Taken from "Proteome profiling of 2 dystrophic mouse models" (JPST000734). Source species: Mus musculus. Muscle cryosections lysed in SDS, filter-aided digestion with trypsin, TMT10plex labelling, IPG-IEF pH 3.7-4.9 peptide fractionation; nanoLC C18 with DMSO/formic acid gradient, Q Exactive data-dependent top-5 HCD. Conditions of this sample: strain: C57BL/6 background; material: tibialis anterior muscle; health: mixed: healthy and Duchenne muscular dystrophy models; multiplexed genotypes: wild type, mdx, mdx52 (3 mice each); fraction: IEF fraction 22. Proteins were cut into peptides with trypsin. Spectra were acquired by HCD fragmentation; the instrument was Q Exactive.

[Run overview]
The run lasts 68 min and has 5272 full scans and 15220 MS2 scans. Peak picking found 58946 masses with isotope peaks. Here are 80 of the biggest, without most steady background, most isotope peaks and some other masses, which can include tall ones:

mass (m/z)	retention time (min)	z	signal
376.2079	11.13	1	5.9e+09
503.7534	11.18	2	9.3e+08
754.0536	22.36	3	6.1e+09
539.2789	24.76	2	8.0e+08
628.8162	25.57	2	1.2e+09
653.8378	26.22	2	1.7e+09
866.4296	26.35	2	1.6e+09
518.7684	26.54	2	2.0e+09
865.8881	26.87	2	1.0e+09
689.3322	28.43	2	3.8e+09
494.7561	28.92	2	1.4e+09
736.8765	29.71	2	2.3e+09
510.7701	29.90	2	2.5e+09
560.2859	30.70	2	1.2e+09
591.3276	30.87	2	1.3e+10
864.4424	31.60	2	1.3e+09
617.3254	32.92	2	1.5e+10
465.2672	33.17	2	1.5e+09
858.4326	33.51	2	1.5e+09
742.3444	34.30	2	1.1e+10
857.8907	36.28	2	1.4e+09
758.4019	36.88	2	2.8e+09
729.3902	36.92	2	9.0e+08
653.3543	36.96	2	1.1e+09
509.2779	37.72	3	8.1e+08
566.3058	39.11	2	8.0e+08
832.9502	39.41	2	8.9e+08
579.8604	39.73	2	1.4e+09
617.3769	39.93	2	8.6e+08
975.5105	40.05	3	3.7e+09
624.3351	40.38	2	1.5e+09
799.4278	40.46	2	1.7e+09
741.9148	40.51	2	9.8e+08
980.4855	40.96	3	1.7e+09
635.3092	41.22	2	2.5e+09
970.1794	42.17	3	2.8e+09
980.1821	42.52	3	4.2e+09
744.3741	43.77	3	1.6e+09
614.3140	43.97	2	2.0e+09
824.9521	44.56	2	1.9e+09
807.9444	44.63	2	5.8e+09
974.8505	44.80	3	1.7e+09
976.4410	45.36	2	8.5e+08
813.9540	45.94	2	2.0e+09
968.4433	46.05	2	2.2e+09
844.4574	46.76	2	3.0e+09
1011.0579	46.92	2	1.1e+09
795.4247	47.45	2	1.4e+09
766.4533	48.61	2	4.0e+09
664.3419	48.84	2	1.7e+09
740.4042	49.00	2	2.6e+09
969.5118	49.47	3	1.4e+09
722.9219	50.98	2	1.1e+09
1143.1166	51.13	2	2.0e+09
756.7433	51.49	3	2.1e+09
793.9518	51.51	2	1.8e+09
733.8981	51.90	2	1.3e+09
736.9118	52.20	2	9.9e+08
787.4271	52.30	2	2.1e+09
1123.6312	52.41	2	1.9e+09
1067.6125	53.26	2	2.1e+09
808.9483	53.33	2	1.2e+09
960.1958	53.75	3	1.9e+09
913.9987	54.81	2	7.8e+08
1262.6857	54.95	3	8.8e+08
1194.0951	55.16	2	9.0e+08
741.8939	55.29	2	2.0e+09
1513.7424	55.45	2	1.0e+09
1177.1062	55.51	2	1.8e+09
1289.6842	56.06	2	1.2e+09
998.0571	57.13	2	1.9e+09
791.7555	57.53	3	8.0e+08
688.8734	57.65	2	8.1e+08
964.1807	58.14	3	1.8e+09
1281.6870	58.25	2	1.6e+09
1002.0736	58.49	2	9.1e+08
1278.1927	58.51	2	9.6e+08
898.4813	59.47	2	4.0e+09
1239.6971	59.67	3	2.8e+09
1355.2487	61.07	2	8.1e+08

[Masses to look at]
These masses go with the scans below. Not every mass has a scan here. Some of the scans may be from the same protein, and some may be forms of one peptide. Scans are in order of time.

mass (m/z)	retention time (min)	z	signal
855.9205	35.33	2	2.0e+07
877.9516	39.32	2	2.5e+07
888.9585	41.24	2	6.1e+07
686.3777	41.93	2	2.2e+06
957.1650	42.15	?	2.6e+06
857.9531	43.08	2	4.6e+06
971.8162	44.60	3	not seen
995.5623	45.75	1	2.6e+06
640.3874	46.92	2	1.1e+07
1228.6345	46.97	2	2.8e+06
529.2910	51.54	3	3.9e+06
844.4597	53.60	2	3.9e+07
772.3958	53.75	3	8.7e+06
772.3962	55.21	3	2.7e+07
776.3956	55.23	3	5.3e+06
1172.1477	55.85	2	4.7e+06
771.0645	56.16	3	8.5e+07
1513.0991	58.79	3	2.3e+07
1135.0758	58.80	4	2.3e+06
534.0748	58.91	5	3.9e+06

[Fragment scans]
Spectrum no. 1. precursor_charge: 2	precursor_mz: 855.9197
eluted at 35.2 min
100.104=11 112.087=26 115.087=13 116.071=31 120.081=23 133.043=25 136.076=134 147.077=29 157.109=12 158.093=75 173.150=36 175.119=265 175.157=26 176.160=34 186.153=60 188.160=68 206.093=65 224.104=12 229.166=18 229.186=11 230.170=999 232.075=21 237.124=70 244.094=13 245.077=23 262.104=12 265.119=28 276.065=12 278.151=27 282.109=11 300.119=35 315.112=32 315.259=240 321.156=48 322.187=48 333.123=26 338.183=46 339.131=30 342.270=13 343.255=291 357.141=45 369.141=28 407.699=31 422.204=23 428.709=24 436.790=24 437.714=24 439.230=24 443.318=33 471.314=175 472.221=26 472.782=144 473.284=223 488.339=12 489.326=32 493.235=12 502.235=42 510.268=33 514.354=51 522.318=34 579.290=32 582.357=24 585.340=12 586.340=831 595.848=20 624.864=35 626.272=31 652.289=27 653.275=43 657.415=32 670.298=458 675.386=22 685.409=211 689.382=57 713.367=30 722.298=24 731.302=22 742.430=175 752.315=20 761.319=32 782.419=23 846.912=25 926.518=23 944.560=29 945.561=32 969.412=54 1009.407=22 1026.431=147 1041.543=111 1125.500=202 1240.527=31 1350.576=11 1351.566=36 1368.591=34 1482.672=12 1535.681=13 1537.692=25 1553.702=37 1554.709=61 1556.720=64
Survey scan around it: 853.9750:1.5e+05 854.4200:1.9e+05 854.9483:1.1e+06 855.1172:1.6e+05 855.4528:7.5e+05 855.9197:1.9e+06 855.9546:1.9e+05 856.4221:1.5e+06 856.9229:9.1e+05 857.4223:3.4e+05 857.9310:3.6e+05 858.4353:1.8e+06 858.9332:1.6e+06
Assignment: (+229.16)-IQDVGPSDC(+57.02)ATYR
Chance of being right: 99%
Not ruled out: -
Peak annotations: Imm-R-NH3 at 112.087, Imm-C(cam) at 133.043, Imm-Y at 136.076, y1-H2O at 157.109, y1-NH3 at 158.093, y1 at 175.119, intact tag at 230.170, internal C(+57.02)A at 232.075, internal TY-CO at 237.124, internal QD at 244.094, internal TY at 265.119, internal DC(+57.02) at 276.065, internal PSD-H2O at 282.109, internal PSD at 300.119, internal C(+57.02)AT-H2O at 315.112, a1 at 315.259, y2-NH3 at 321.156, internal C(+57.02)AT at 333.123, y2 at 338.183, b1 at 343.255, internal GPSD at 357.141, y3-NH3 at 422.204, y3 at 439.230, a2 at 443.318, b2 at 471.314, y4 at 510.268, b3 at 586.340, y5-H2O at 652.289, y5-NH3 at 653.275, a4 at 657.415, y5 at 670.298, b4 at 685.409, b5 at 742.430, parent-H2O^2+ at 846.912, b7 at 926.518, y8 at 969.412, y9-NH3 at 1009.407, y9 at 1026.431, b8 at 1041.543, y10 at 1125.500, y11 at 1240.527, y12-H2O at 1350.576, y12-NH3 at 1351.566, y12 at 1368.591

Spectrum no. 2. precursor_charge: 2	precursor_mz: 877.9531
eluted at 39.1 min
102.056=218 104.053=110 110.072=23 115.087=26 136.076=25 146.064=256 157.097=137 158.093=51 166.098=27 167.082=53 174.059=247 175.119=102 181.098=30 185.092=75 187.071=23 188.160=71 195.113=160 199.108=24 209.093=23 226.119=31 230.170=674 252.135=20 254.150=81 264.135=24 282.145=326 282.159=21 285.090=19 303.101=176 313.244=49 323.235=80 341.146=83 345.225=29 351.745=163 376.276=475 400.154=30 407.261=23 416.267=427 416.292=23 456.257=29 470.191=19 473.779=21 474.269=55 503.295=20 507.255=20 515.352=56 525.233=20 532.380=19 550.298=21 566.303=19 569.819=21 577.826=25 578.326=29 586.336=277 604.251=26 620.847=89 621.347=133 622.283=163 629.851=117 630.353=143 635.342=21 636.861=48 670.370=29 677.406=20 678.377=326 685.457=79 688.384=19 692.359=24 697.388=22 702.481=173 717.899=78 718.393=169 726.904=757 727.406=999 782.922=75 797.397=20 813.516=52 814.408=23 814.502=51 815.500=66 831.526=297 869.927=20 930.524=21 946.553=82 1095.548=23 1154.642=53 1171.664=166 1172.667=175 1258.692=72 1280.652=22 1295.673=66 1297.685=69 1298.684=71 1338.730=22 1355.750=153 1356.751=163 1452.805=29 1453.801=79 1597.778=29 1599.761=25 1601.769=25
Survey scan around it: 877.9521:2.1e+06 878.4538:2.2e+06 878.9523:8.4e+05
Assignment: (+42.01)-MEPPSPQDEGLRK(+229.16)
Chance of being right: 99%
Not ruled out: -
Peak annotations: Imm-E at 102.056, Imm-M at 104.053, a1 at 146.064, internal PS-CO at 157.097, internal PS-H2O at 167.082, b1 at 174.059, internal PS at 185.092, internal EG at 187.071, internal PP at 195.113, internal PQ at 226.119, intact tag at 230.170, internal PPS-H2O at 264.135, internal PPS at 282.145, b2-H2O at 285.090, b2 at 303.101, internal PQD at 341.146, y1 at 376.276, b3 at 400.154, internal EGLR at 456.257, internal PQDE at 470.191, y6^2+ at 473.779, internal PPSPQ at 507.255, y2-NH3 at 515.352, internal PSPQD at 525.233, y2 at 532.380, y8-NH3^2+ at 577.826, y8-NH3^2+ isotope at 578.326, y8^2+ at 586.336, y9-H2O^2+ at 620.847, y9-H2O^2+ isotope at 621.347, internal PPSPQD at 622.283, y9^2+ at 629.851, y9^2+ isotope at 630.353, y10^2+ at 678.377, y4-NH3 at 685.457, y4 at 702.481, y11-H2O^2+ at 717.899, y11-NH3^2+ at 718.393, y11^2+ at 726.904, y11^2+ isotope at 727.406, y5-H2O at 813.516, y5-NH3 at 814.502, y5 at 831.526, y6 at 946.553, y8-NH3 at 1154.642, y8 at 1171.664, y8 isotope at 1172.667, y9 at 1258.692, y10-NH3 at 1338.730, y10 at 1355.750, y10 isotope at 1356.751, y11 at 1452.805

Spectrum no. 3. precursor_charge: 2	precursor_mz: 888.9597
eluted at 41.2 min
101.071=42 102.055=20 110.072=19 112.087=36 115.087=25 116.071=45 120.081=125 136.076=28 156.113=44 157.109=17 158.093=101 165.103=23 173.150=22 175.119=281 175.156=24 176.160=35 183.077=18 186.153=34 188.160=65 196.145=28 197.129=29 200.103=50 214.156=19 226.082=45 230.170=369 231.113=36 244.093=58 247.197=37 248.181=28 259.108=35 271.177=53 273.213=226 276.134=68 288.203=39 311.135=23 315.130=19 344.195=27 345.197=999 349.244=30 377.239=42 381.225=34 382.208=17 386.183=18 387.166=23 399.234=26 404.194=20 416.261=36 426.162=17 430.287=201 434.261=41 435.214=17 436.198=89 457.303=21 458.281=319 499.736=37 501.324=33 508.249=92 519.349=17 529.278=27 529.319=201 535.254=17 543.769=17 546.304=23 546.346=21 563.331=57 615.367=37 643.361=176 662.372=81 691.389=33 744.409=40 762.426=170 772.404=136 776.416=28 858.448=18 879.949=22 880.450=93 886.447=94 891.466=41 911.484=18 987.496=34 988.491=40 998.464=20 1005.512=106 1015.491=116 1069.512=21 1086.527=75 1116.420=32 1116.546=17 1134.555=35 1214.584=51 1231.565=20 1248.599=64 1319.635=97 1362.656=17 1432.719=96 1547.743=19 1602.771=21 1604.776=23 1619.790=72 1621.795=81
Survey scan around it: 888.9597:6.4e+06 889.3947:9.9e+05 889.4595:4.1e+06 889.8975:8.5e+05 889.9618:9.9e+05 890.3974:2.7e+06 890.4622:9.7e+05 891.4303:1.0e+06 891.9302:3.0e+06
Assignment: (+229.16)-DIANENEAQFQIR
Chance of being right: 99%
Not ruled out: -
Peak annotations: Imm-Q at 101.071, Imm-E at 102.055, Imm-R-NH3 at 112.087, Imm-F at 120.081, y1-H2O at 157.109, y1-NH3 at 158.093, y1 at 175.119, internal AQ at 200.103, internal NE-H2O at 226.082, intact tag at 230.170, internal NE at 244.093, y2-NH3 at 271.177, internal QF at 276.134, y2 at 288.203, internal ANE at 315.130, b1 at 345.197, y3-NH3 at 399.234, internal QFQ at 404.194, y3 at 416.261, a2 at 430.287, b2 at 458.281, a3 at 501.324, b3 at 529.319, y4-NH3 at 546.304, y4 at 563.331, a4 at 615.367, b4 at 643.361, y5 at 691.389, a5 at 744.409, y6 at 762.426, b5 at 772.404, a6 at 858.448, parent-H2O^2+ at 879.949, parent-NH3^2+ at 880.450, b6 at 886.447, y7 at 891.466, y8-H2O at 987.496, y8-NH3 at 988.491, b7-NH3 at 998.464, y8 at 1005.512, b7 at 1015.491, b8 at 1086.527, y9-H2O at 1116.546, y9 at 1134.555, b9 at 1214.584, y10-NH3 at 1231.565, y10 at 1248.599, y11 at 1319.635, y12 at 1432.719
Apparently also in the isolation window: (+229.16)-FGLDNYQC(+57.02)DC(+57.02)TR (2+), giving b2 at 434.261, y3 at 436.198, b4 at 662.372, b5 at 776.416, y8 at 1116.420

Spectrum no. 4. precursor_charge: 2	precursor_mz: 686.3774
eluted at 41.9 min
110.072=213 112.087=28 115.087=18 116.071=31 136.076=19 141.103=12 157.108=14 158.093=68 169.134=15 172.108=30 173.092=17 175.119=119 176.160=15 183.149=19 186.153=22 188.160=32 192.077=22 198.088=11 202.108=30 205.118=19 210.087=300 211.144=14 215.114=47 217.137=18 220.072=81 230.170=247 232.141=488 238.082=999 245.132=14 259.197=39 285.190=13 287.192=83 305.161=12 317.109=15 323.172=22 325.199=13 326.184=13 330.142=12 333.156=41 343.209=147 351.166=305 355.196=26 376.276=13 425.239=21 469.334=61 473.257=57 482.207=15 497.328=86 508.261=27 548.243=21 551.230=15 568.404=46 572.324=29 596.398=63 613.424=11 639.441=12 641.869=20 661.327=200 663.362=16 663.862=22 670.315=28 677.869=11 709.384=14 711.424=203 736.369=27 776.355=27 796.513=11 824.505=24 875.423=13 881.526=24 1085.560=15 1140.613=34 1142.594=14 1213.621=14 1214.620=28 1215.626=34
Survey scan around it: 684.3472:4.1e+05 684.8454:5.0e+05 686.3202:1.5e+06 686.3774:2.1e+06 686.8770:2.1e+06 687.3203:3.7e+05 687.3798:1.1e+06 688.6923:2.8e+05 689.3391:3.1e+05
Assignment: (+229.16)-GPLVDIGSGDGR
Chance of being right: 99%
Not ruled out: -
Peak annotations: Imm-R-NH3 at 112.087, y1-H2O at 157.108, y1-NH3 at 158.093, y1 at 175.119, y2-NH3 at 215.114, intact tag at 230.170, y2 at 232.141, a1 at 259.197, b1 at 287.192, internal GSGD at 317.109, y3-NH3 at 330.142, internal PLVD at 425.239, a3 at 469.334, b3 at 497.328, y6 at 548.243, a4 at 568.404, b4 at 596.398, y7 at 661.327, parent-NH3^2+ at 677.869, b5 at 711.424, y8 at 776.355, a6 at 796.513, b6 at 824.505, y9 at 875.423, b7 at 881.526, y11 at 1085.560, b10 at 1140.613

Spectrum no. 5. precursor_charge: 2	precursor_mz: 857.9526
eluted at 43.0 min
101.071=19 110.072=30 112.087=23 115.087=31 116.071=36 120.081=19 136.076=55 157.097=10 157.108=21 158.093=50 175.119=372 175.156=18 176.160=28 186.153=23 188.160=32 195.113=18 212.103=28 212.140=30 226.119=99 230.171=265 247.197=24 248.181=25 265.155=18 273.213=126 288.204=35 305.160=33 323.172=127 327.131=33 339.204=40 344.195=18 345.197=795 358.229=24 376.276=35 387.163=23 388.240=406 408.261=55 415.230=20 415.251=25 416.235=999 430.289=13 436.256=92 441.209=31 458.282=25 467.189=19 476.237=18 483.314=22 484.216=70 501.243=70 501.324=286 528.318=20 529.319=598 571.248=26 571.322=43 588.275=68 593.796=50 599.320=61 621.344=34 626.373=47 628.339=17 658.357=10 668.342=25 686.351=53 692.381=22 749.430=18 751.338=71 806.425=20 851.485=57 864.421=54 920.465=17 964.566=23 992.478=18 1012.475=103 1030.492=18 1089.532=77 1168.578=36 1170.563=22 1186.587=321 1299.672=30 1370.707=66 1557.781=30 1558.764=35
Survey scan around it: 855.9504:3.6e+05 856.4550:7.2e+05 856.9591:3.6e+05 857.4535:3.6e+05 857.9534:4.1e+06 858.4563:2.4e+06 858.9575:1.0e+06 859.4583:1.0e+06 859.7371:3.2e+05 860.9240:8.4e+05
Assignment: (+229.16)-DALPPQIYSPNDR
Chance of being right: 99%
Not ruled out: -
Peak annotations: Imm-Q at 101.071, Imm-R-NH3 at 112.087, Imm-Y at 136.076, y1-H2O at 157.108, y1-NH3 at 158.093, y1 at 175.119, internal PP at 195.113, internal PN at 212.103, internal PQ at 226.119, intact tag at 230.171, internal PPQ at 323.172, internal PND at 327.131, internal PQI at 339.204, b1 at 345.197, y3-NH3 at 387.163, a2 at 388.240, b2 at 416.235, internal LPPQ at 436.256, y4-NH3 at 484.216, y4 at 501.243, a3 at 501.324, b3 at 529.319, y5-NH3 at 571.248, y5 at 588.275, y10^2+ at 593.796, internal PPQIY at 599.320, b4 at 626.373, internal PPQIYS at 686.351, y6 at 751.338, b6 at 851.485, y7 at 864.421, b7 at 964.566, y8 at 992.478, y9 at 1089.532, y10-H2O at 1168.578, y10 at 1186.587, y11 at 1299.672, y12 at 1370.707

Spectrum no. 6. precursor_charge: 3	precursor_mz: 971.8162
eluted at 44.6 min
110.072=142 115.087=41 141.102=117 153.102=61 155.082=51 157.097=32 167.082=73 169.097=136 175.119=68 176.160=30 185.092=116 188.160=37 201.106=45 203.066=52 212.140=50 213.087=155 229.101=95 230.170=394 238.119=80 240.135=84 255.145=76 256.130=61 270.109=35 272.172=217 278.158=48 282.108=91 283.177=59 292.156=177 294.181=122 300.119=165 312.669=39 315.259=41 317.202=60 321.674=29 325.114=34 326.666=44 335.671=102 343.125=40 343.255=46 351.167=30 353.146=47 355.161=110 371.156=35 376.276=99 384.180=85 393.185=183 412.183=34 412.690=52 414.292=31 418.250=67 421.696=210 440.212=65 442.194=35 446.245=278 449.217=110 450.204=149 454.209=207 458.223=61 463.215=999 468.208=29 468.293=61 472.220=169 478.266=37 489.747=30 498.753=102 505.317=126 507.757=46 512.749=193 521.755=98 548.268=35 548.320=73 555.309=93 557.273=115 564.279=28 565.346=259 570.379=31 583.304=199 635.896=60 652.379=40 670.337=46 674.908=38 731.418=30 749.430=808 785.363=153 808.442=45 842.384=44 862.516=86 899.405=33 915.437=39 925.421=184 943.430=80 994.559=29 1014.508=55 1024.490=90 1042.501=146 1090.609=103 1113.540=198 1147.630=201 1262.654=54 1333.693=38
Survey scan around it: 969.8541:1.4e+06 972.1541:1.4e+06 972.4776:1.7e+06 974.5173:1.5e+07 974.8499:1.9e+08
Assignment: (+229.16)-SEHSN(+0.98)GTVAPDSPAADGPMLPSPPVPR
Chance of being right: 99%
Not ruled out: -
Peak annotations: Imm-H at 110.072, internal AP-CO at 141.102, internal GP at 155.082, internal SP-CO at 157.097, internal SP-H2O at 167.082, internal AP at 169.097, y1 at 175.119, internal SP at 185.092, internal PM-CO at 201.106, internal SN(+0.98) at 203.066, internal PD at 213.087, internal PM at 229.101, intact tag at 230.170, internal SPA-H2O at 238.119, internal PAA at 240.135, y2-NH3 at 255.145, internal SPA at 256.130, internal DGP at 270.109, y2 at 272.172, internal PDS-H2O at 282.108, y5^2+ at 283.177, b3^2+ at 292.156, internal PPV at 294.181, internal PDS at 300.119, b1 at 317.202, b4-H2O^2+ at 326.666, b4^2+ at 335.671, internal PAAD at 355.161, internal APDS at 371.156, b5-H2O^2+ at 384.180, b5^2+ at 393.185, internal PAADG at 412.183, b6-H2O^2+ at 412.690, a2 at 418.250, b6^2+ at 421.696, b2 at 446.245, b7-H2O^2+ at 463.215, internal PDSPA at 468.208, y4 at 468.293, b7^2+ at 472.220, internal PSPPV at 478.266, b8-H2O^2+ at 512.749, b8^2+ at 521.755, b9-H2O^2+ at 548.268, y5-NH3 at 548.320, a3 at 555.309, b9^2+ at 557.273, y5 at 565.346, b3 at 583.304, y6 at 652.379, b4 at 670.337, y7-H2O at 731.418, y7 at 749.430, b5 at 785.363, b6 at 842.384, y8 at 862.516, a7 at 915.437, b7-H2O at 925.421, b7 at 943.430, a8 at 1014.508, b8-H2O at 1024.490, b8 at 1042.501, y10 at 1090.609, b9 at 1113.540, y11 at 1147.630, y12 at 1262.654, y13 at 1333.693

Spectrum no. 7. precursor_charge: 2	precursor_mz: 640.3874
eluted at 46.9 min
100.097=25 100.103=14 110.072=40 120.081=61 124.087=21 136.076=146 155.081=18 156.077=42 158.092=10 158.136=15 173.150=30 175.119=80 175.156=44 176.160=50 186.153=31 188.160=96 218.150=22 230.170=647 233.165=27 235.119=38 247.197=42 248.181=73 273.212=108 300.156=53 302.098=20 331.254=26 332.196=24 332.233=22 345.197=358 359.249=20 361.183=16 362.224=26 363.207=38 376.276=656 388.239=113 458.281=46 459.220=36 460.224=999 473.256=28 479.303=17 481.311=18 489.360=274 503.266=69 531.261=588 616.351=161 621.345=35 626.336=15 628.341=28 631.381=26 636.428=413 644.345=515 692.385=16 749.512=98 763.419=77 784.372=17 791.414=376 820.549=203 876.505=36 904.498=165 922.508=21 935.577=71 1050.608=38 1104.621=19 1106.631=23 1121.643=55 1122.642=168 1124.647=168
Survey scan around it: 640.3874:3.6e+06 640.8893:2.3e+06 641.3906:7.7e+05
Assignment: (+229.16)-DDAIFIK(+229.16)
Chance of being right: 99%
Not ruled out: -
Peak annotations: Imm-F at 120.081, intact tag at 230.170, internal DAI at 300.156, internal AIF at 332.196, b1 at 345.197, y1-NH3 at 359.249, y1 at 376.276, b2 at 460.224, y2 at 489.360, a3 at 503.266, b3 at 531.261, a4 at 616.351, b4-H2O at 626.336, parent-H2O^2+ at 631.381, y3 at 636.428, b4 at 644.345, y4 at 749.512, a5 at 763.419, b5 at 791.414, y5 at 820.549, a6 at 876.505, b6 at 904.498, y6 at 935.577

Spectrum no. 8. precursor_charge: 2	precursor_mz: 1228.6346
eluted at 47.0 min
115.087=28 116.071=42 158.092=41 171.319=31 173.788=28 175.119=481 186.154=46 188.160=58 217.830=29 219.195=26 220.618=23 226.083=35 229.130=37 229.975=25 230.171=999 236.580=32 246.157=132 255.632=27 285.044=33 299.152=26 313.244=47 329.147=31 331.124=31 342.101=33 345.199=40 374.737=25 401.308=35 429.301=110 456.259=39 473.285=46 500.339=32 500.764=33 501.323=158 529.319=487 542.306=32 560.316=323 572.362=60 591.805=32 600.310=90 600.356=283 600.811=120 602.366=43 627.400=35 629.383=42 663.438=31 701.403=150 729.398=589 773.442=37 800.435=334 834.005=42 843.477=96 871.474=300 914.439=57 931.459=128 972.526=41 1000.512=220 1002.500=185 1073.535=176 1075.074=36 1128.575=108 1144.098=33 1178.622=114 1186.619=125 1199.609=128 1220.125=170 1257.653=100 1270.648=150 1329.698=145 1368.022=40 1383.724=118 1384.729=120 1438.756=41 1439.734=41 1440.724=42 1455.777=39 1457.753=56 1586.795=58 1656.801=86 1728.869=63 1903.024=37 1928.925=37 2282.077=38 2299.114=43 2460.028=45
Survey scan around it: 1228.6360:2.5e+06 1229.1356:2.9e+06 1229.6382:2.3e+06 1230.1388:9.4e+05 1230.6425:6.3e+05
Assignment: (+229.16)-AK(+100.02)AEAAEQAALAANQESNIAR
Chance of being right: 90%
Not ruled out: -
Peak annotations: y1-NH3 at 158.092, y1 at 175.119, y2-NH3 at 229.130, intact tag at 230.171, y2 at 246.157, internal AEQ at 329.147, internal ESN at 331.124, y4-NH3 at 456.259, y4 at 473.285, a2 at 501.323, b2 at 529.319, y5-H2O at 542.306, y5 at 560.316, a3 at 572.362, b3 at 600.356, a4 at 701.403, b4 at 729.398, b5 at 800.435, a6 at 843.477, b6 at 871.474, y8-NH3 at 914.439, y8 at 931.459, a7 at 972.526, b7 at 1000.512, y9 at 1002.500, y10 at 1073.535, b8 at 1128.575, y11 at 1186.619, b9 at 1199.609, parent-NH3^2+ at 1220.125, y12 at 1257.653, b10 at 1270.648, b11 at 1383.724, b11 isotope at 1384.729, y14-NH3 at 1439.734

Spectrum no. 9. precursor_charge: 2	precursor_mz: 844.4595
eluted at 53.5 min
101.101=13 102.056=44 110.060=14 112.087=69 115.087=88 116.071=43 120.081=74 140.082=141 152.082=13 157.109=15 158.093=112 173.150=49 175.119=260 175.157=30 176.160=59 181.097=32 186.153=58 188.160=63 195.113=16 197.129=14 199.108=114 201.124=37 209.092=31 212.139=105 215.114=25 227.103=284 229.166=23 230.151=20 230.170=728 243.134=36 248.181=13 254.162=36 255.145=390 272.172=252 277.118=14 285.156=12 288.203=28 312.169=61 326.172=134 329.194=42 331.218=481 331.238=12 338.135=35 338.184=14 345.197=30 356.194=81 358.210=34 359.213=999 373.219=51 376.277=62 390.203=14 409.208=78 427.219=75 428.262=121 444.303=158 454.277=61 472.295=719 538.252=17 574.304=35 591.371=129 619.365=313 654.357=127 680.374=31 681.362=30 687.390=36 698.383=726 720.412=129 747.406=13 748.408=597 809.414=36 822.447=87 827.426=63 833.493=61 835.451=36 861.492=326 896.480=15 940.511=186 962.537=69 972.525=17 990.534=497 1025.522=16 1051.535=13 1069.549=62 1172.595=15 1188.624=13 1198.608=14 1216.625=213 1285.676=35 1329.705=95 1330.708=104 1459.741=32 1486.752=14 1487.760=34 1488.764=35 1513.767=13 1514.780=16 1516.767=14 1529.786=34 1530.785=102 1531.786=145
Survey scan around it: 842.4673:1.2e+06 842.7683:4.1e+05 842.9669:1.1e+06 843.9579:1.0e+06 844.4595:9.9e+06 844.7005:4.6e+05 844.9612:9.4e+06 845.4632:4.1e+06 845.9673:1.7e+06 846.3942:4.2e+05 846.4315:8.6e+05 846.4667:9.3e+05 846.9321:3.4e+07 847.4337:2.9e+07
Assignment: (+229.16)-ELFELEPEVTPR
Chance of being right: 99%
Not ruled out: -
Peak annotations: Imm-E at 102.056, Imm-R-NH3 at 112.087, Imm-F at 120.081, y1-H2O at 157.109, y1-NH3 at 158.093, y1 at 175.119, internal TP-H2O at 181.097, internal TP at 199.108, internal VT at 201.124, internal EP-H2O at 209.092, internal EP at 227.103, intact tag at 230.170, internal EL at 243.134, y2-H2O at 254.162, y2-NH3 at 255.145, y2 at 272.172, internal FE at 277.118, internal PEV at 326.172, a1 at 331.218, y3-NH3 at 356.194, b1 at 359.213, y3 at 373.219, internal LFE at 390.203, internal PEVT at 427.219, a2 at 444.303, y4-H2O at 454.277, b2 at 472.295, a3 at 591.371, b3 at 619.365, y6-H2O at 680.374, y6-NH3 at 681.362, y6 at 698.383, a4 at 720.412, b4 at 748.408, y7-H2O at 809.414, y7 at 827.426, a5 at 833.493, parent-H2O^2+ at 835.451, b5 at 861.492, y8 at 940.511, a6 at 962.537, b6-H2O at 972.525, b6 at 990.534, y9-H2O at 1051.535, y9 at 1069.549, b8 at 1216.625, y11 at 1329.705, y11 isotope at 1330.708

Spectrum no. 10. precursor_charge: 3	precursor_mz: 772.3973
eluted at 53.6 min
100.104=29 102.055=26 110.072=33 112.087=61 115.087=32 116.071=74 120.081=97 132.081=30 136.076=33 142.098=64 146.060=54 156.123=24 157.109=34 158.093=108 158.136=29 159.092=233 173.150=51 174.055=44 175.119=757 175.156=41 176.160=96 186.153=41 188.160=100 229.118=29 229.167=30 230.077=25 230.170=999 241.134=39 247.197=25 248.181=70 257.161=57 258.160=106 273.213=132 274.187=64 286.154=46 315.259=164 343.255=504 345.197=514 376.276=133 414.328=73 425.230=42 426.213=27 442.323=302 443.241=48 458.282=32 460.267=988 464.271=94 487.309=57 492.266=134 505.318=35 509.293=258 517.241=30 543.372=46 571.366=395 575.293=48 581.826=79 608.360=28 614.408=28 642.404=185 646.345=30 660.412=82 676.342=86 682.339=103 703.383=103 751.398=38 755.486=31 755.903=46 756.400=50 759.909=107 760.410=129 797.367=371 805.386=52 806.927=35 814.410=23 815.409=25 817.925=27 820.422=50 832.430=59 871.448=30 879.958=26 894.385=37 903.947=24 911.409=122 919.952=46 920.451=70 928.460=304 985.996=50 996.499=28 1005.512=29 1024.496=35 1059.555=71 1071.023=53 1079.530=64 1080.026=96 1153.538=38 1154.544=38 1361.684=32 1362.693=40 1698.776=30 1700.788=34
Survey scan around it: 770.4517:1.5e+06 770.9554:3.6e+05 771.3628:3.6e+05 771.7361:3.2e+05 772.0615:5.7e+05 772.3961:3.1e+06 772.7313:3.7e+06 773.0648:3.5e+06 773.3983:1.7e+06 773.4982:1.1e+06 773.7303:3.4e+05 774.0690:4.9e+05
Assignment: (+229.16)-DFW(+3.99)DNLEK(+229.16)ETDWVR
Chance of being right: 90%
Not ruled out: -
Peak annotations: Imm-E at 102.055, Imm-R-NH3 at 112.087, Imm-F at 120.081, y1-H2O at 157.109, y1-NH3 at 158.093, Imm-W at 159.092, y1 at 175.119, internal DN at 230.077, intact tag at 230.170, y2-NH3 at 257.161, internal WV-CO at 258.160, y2 at 274.187, internal WV at 286.154, b1 at 345.197, y3-NH3 at 443.241, y3 at 460.267, a2 at 464.271, internal EK(+229.16) at 487.309, b2 at 492.266, y4 at 575.293, y7^2+ at 581.826, y8^2+ at 646.345, y5 at 676.342, b3 at 682.339, internal K(+229.16)ETD at 703.383, y10-NH3^2+ at 751.398, b8^2+ at 755.903, b8^2+ isotope at 756.400, y10^2+ at 759.909, y10^2+ isotope at 760.410, b4 at 797.367, y6 at 805.386, b9^2+ at 820.422, b5-NH3 at 894.385, y12-NH3^2+ at 903.947, b5 at 911.409, b11-NH3^2+ at 919.952, b11-NH3^2+ isotope at 920.451, b11^2+ at 928.460, y13^2+ at 985.996, a6 at 996.499, b6 at 1024.496, b7 at 1153.538, b7 isotope at 1154.544

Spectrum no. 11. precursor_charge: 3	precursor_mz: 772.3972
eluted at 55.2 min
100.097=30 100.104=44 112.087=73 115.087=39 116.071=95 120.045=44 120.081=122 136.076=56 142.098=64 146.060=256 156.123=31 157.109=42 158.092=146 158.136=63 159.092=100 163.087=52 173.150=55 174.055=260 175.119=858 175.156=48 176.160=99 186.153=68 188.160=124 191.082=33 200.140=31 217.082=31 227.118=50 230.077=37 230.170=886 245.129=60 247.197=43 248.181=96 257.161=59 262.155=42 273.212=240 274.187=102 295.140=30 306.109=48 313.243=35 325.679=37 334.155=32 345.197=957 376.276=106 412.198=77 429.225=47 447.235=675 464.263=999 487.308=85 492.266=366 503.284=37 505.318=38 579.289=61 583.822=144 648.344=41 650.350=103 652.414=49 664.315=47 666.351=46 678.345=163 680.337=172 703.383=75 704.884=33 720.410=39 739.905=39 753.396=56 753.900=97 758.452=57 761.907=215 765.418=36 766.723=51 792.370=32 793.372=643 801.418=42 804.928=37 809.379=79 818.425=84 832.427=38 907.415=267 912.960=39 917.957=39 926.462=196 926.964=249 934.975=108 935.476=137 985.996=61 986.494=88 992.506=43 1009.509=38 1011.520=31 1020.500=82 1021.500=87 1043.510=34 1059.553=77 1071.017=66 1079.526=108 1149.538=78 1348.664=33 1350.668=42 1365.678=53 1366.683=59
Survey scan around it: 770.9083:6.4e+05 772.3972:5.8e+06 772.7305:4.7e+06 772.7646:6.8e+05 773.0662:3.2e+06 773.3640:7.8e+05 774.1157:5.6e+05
Same precursor as scan 10, but 2 min later. A modification may sit on another residue here, which would move the fragments between the two sites. Shared peaks include that scan's b1, b2, y1, y2 and y13^2+.
Assignment: (+229.16)-DFWDNLEK(+229.16)ETDW(+3.99)VR
Chance of being right: 90%
Not ruled out: -
Peak annotations: Imm-R-NH3 at 112.087, Imm-F at 120.081, y1-H2O at 157.109, y1-NH3 at 158.092, Imm-W at 159.092, y1 at 175.119, internal TD at 217.082, internal DN at 230.077, intact tag at 230.170, y2-NH3 at 257.161, y2 at 274.187, internal DW(+3.99) at 306.109, internal FW at 334.155, b1 at 345.197, y3-NH3 at 447.235, y3 at 464.263, internal EK(+229.16) at 487.308, b2 at 492.266, y4 at 579.289, y7^2+ at 583.822, y8^2+ at 648.344, a3 at 650.350, b3 at 678.345, y5 at 680.337, internal K(+229.16)ETD at 703.383, y9^2+ at 704.884, y10-NH3^2+ at 753.396, b8^2+ at 753.900, y10^2+ at 761.907, parent-NH3^3+ at 766.723, b4 at 793.372, y6 at 809.379, b9^2+ at 818.425, b5 at 907.415, b11-NH3^2+ at 917.957, b11^2+ at 926.462, b11^2+ isotope at 926.964, y13^2+ at 985.996, y13^2+ isotope at 986.494, a6 at 992.506, b6 at 1020.500, b12^2+ at 1021.500, b7 at 1149.538

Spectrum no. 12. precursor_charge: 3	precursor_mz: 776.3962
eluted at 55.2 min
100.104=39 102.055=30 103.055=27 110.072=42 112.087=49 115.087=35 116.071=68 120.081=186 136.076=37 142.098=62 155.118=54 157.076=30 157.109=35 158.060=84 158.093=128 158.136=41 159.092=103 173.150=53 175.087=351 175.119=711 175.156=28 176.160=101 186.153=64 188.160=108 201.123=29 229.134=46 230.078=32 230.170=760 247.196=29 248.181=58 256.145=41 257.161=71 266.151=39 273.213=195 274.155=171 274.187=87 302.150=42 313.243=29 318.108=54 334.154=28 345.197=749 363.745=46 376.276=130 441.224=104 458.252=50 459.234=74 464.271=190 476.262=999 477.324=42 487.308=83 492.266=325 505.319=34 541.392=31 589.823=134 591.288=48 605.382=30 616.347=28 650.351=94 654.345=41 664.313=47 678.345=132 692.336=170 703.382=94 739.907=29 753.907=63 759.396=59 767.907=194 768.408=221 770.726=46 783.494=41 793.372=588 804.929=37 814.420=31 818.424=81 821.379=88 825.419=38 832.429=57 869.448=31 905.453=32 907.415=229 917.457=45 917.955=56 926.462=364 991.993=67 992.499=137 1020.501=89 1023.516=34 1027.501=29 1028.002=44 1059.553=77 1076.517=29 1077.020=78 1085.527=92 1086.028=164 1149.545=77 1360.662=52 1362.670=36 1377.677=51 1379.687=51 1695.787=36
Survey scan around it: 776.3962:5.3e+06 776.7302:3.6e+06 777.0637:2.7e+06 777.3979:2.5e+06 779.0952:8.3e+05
Against scan 10, the neutral mass is about 12.00 Da heavier. Recurring here: scan 10's b1, b2, y1 and y2. Moved by the same mass, divided by the ion's charge: that scan's y13^2+ to 991.993.
Assignment: (+229.16)-DFWDNLEK(+229.16)ETDW(+15.99)VR
Chance of being right: 90%
Not ruled out: -
Peak annotations: Imm-E at 102.055, Imm-R-NH3 at 112.087, Imm-F at 120.081, y1-H2O at 157.109, y1-NH3 at 158.093, Imm-W at 159.092, y1 at 175.119, internal DN at 230.078, intact tag at 230.170, y2-NH3 at 257.161, internal W(+15.99)V-CO at 274.155, y2 at 274.187, internal W(+15.99)V at 302.150, internal DW(+15.99) at 318.108, internal FW at 334.154, b1 at 345.197, y3-H2O at 458.252, y3-NH3 at 459.234, a2 at 464.271, y3 at 476.262, internal EK(+229.16) at 487.308, b2 at 492.266, y7^2+ at 589.823, y4 at 591.288, internal EK(+229.16)E at 616.347, a3 at 650.351, y8^2+ at 654.345, b3 at 678.345, y5 at 692.336, internal K(+229.16)ETD at 703.382, b8^2+ at 753.907, y10-NH3^2+ at 759.396, y10^2+ at 767.907, y10^2+ isotope at 768.408, parent-NH3^3+ at 770.726, b4 at 793.372, b9^2+ at 818.424, y6 at 821.379, y11^2+ at 825.419, b5 at 907.415, b11-H2O^2+ at 917.457, b11-NH3^2+ at 917.955, b11^2+ at 926.462, y13^2+ at 991.993, a6 at 992.499, b6 at 1020.501, b12^2+ at 1027.501, b12^2+ isotope at 1028.002, b7 at 1149.545

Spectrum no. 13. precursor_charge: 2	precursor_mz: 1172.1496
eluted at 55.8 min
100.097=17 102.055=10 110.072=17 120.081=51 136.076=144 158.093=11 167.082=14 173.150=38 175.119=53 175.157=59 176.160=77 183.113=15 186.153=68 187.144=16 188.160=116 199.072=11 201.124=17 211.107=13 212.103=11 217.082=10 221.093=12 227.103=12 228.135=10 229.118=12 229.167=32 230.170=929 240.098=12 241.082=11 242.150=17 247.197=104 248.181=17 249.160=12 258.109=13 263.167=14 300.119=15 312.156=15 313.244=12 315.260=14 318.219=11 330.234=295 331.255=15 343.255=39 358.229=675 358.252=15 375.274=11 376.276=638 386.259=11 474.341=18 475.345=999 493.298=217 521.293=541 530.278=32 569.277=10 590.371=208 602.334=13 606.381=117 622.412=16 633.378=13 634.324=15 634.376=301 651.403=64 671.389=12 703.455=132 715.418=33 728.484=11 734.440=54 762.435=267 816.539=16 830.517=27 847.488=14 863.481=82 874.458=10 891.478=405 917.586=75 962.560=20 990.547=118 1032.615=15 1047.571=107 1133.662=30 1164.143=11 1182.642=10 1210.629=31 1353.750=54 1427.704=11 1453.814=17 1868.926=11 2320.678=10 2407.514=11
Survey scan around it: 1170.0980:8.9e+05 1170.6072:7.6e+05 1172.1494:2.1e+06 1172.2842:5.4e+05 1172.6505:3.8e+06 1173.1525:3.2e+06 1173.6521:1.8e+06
Assignment: (+229.16)-QYLQEVGYTDTILDVK(+229.16)
Chance of being right: 99%
Not ruled out: -
Peak annotations: Imm-E at 102.055, Imm-Y at 136.076, internal TD-H2O at 199.072, internal EV-CO at 201.124, internal EV-H2O at 211.107, internal TD at 217.082, internal GY at 221.093, internal EV at 229.118, intact tag at 230.170, internal QE-H2O at 240.098, internal LQ at 242.150, internal QE at 258.109, a1 at 330.234, b1 at 358.229, y1 at 376.276, y2 at 475.345, a2 at 493.298, b2 at 521.293, y3 at 590.371, a3 at 606.381, b3 at 634.376, y4 at 703.455, a4 at 734.440, b4 at 762.435, y5 at 816.539, a5 at 863.481, b5-NH3 at 874.458, b5 at 891.478, y6 at 917.586, b6 at 990.547, y7 at 1032.615, b7 at 1047.571, y8 at 1133.662, a8 at 1182.642, b8 at 1210.629, y10 at 1353.750

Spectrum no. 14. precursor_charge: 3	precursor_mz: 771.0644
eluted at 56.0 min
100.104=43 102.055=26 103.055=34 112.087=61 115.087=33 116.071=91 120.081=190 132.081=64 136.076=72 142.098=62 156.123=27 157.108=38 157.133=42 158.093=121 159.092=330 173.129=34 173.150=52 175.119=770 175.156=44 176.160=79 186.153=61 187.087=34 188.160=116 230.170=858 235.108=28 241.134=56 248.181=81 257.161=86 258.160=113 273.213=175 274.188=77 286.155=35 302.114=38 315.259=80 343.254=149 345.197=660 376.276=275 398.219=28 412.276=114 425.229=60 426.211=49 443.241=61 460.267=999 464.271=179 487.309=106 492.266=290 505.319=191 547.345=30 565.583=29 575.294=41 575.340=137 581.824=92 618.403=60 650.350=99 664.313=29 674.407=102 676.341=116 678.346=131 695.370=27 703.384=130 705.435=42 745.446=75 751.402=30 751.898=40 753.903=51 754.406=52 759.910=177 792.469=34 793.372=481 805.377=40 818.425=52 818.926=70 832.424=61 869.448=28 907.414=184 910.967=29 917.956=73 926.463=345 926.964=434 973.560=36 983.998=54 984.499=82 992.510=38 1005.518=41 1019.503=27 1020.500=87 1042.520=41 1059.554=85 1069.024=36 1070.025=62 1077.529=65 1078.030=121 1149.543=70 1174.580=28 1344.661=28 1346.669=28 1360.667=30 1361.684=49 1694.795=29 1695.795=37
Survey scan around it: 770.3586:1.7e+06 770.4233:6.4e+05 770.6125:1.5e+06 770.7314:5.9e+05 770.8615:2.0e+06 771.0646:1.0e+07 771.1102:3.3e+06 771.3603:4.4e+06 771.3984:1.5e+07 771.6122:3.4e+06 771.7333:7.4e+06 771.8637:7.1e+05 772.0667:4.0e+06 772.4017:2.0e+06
Compared with scan 11, the neutral mass is about 4.00 Da lighter. Shared peaks include that scan's b5, b6, b7, b8^2+, b9^2+, b11^2+, y1 and y2. Moved by the same mass, divided by the ion's charge: that scan's b12^2+ to 1019.503, y3 to 460.267, y4 to 575.294, y5 to 676.341, y6 to 805.377.
Assignment: (+229.16)-DFWDNLEK(+229.16)ETDWVR
Chance of being right: 99%
Not ruled out: -
Peak annotations: Imm-E at 102.055, Imm-R-NH3 at 112.087, Imm-F at 120.081, y1-H2O at 157.108, y1-NH3 at 158.093, Imm-W at 159.092, y1 at 175.119, intact tag at 230.170, y2-NH3 at 257.161, internal WV-CO at 258.160, y2 at 274.188, internal WV at 286.155, internal WD at 302.114, b1 at 345.197, y3-NH3 at 443.241, y3 at 460.267, a2 at 464.271, internal EK(+229.16) at 487.309, b2 at 492.266, y4 at 575.294, y7^2+ at 581.824, a3 at 650.350, y5 at 676.341, b3 at 678.346, internal K(+229.16)ETD at 703.384, y10-NH3^2+ at 751.402, y10-NH3^2+ isotope at 751.898, b8^2+ at 753.903, b8^2+ isotope at 754.406, y10^2+ at 759.910, b4 at 793.372, y6 at 805.377, b9^2+ at 818.425, b9^2+ isotope at 818.926, b5 at 907.414, b11-NH3^2+ at 917.956, b11^2+ at 926.463, b11^2+ isotope at 926.964, y13^2+ at 983.998, y13^2+ isotope at 984.499, a6 at 992.510, b12^2+ at 1019.503, b6 at 1020.500, b7 at 1149.543

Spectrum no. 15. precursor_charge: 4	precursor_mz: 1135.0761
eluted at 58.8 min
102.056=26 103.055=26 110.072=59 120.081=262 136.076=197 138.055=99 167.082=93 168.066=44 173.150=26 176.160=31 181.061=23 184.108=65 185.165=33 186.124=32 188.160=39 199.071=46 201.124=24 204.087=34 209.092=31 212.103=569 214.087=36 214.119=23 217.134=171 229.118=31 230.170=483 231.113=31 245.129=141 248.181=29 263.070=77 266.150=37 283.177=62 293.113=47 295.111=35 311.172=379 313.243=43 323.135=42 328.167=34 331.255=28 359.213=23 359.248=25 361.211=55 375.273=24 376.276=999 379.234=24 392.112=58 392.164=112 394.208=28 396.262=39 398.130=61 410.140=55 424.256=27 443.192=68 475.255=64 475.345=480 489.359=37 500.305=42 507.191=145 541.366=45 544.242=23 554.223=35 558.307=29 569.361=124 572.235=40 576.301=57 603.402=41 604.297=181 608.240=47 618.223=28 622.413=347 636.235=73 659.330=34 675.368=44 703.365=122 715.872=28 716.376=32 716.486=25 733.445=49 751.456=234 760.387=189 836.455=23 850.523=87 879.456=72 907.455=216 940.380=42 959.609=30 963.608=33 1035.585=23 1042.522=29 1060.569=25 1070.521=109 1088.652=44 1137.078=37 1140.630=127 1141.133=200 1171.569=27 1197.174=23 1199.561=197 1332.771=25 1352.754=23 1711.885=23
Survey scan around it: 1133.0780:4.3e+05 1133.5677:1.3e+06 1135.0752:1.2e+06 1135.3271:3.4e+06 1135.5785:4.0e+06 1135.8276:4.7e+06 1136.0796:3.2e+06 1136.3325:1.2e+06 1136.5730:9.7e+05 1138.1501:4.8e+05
Assignment: (+229.16)-MNEVGFYEPFM(+15.99)DEPNVIPNK(+229.16)PYTEEELVEFVK(+229.16)
Chance of being right: 99%
Not ruled out: -
Peak annotations: Imm-E at 102.056, Imm-F at 120.081, Imm-Y at 136.076, internal PN-CO at 184.108, internal NV-CO at 186.124, internal EV-CO at 201.124, internal PN at 212.103, internal NV at 214.119, internal PF-CO at 217.134, internal EV at 229.118, intact tag at 230.170, internal PF at 245.129, internal M(+15.99)D at 263.070, internal YE at 293.113, internal FM(+15.99) at 295.111, internal PNV at 311.172, y1-NH3 at 359.248, b1 at 361.211, y1 at 376.276, internal M(+15.99)DE at 392.112, internal PFM(+15.99) at 392.164, internal FM(+15.99)D at 410.140, internal PNVI at 424.256, b2 at 475.255, y2 at 475.345, internal PFM(+15.99)D at 507.191, internal PNK(+229.16) at 569.361, a3 at 576.301, b3 at 604.297, y3 at 622.413, internal PFM(+15.99)DE at 636.235, a4 at 675.368, b4 at 703.365, y4-H2O at 733.445, y4 at 751.456, b5 at 760.387, y5 at 850.523, a6 at 879.456, b6 at 907.455, y6 at 963.608, a7 at 1042.522, b7 at 1070.521, y15^2+ at 1140.630, y15^2+ isotope at 1141.133, a8 at 1171.569, y16^2+ at 1197.174, b8 at 1199.561

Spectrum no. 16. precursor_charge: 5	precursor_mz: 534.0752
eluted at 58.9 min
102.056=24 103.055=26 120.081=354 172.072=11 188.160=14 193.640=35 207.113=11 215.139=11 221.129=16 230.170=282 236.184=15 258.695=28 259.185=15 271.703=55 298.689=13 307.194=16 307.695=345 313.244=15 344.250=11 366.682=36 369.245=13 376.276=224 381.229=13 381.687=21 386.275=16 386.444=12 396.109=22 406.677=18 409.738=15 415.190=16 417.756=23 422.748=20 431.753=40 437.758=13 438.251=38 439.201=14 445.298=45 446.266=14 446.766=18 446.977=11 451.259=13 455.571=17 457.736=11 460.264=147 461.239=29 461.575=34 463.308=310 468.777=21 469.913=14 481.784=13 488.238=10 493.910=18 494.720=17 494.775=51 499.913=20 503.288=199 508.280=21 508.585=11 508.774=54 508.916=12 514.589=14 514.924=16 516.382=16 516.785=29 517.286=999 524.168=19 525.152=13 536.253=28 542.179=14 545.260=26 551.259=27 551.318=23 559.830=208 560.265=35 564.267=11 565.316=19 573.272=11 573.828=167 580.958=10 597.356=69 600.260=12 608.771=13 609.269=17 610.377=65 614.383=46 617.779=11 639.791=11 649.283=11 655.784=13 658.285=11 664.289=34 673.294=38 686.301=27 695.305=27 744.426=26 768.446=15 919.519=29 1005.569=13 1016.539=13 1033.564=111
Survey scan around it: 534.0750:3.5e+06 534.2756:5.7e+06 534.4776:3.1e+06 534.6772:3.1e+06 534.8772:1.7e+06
Assignment: (+229.16)-RLDFTGNLIEDIEDGTFSK(+229.16) with a calcium ion in place of two protons (+37.947 Da); the site is not settled
Chance of being right: 90%
Not ruled out: -
Peak annotations: Imm-E at 102.056, Imm-F at 120.081, internal GN at 172.072, b1^2+ at 193.640, intact tag at 230.170, b3-H2O^2+ at 298.689, b3^2+ at 307.695, y1 at 376.276, b4^2+ at 381.229, b1 at 386.275, internal IED(+37.95) at 396.109, b5-H2O^2+ at 422.748, b5^2+ at 431.753, y2-H2O at 445.298, b6-H2O^2+ at 451.259, b6^2+ at 460.264, y2 at 463.308, b7-H2O^2+ at 508.280, b7-NH3^2+ at 508.774, b7^2+ at 517.286, b8-NH3^2+ at 565.316, y8-H2O^2+ at 573.272, b8^2+ at 573.828, b3-NH3 at 597.356, y3 at 610.377, b3 at 614.383, y9^2+ at 639.791, y10-H2O^2+ at 695.305, b4-NH3 at 744.426, y5 at 768.446, b6 at 919.519, a7 at 1005.569, b7-NH3 at 1016.539, b7 at 1033.564

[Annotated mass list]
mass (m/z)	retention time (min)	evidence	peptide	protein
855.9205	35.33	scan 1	(+229.16)-IQDVGPSDC(+57.02)ATYR	Ttn (or a close relative)
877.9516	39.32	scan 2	(+42.01)-MEPPSPQDEGLRK(+229.16)	Cacna1s
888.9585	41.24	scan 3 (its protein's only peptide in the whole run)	(+229.16)-DIANENEAQFQIR	Ap1b1 (rests on one peptide)
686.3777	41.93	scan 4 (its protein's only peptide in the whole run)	(+229.16)-GPLVDIGSGDGR	Atpsckmt (rests on one peptide)
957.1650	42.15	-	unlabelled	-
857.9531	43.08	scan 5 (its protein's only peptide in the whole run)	(+229.16)-DALPPQIYSPNDR	Il1rap (rests on one peptide)
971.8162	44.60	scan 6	(+229.16)-SEHSN(+0.98)GTVAPDSPAADGPMLPSPPVPR	Jph2
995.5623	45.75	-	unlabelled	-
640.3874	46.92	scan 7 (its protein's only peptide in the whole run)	(+229.16)-DDAIFIK(+229.16)	Traf2 (rests on one peptide)
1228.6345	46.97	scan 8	(+229.16)-AK(+100.02)AEAAEQAALAANQESNIAR	Jph2
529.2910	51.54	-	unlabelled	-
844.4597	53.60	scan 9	(+229.16)-ELFELEPEVTPR	Ttn
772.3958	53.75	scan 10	(+229.16)-DFW(+3.99)DNLEK(+229.16)ETDWVR	Apoa1
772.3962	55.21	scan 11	(+229.16)-DFWDNLEK(+229.16)ETDW(+3.99)VR	Apoa1
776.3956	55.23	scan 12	(+229.16)-DFWDNLEK(+229.16)ETDW(+15.99)VR	Apoa1
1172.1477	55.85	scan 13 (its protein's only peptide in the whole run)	(+229.16)-QYLQEVGYTDTILDVK(+229.16)	Strn (rests on one peptide)
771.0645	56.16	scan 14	(+229.16)-DFWDNLEK(+229.16)ETDWVR	Apoa1
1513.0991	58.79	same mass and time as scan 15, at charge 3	(+229.16)-MNEVGFYEPFM(+15.99)DEPNVIPNK(+229.16)PYTEEELVEFVK(+229.16)	Casq2
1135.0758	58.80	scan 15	(+229.16)-MNEVGFYEPFM(+15.99)DEPNVIPNK(+229.16)PYTEEELVEFVK(+229.16)	Casq2
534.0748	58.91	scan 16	(+229.16)-RLDFTGNLIEDIEDGTFSK(+229.16) with a calcium ion in place of two protons (+37.947 Da); the site is not settled	Ogn

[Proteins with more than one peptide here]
- Scans 1 and 9: 2 peptides of Isoform 3 of Titin (Ttn, A2ASS6-3). These scans cover residues 4081-4092 and 5344-5356 of its 5508 residues. 1 of the peptides could also come from a close relative.
- Scans 6 and 8: 2 peptides of Junctophilin-2 (Jph2, Q9ET78). These scans cover residues 168-194 and 390-410 of its 696 residues.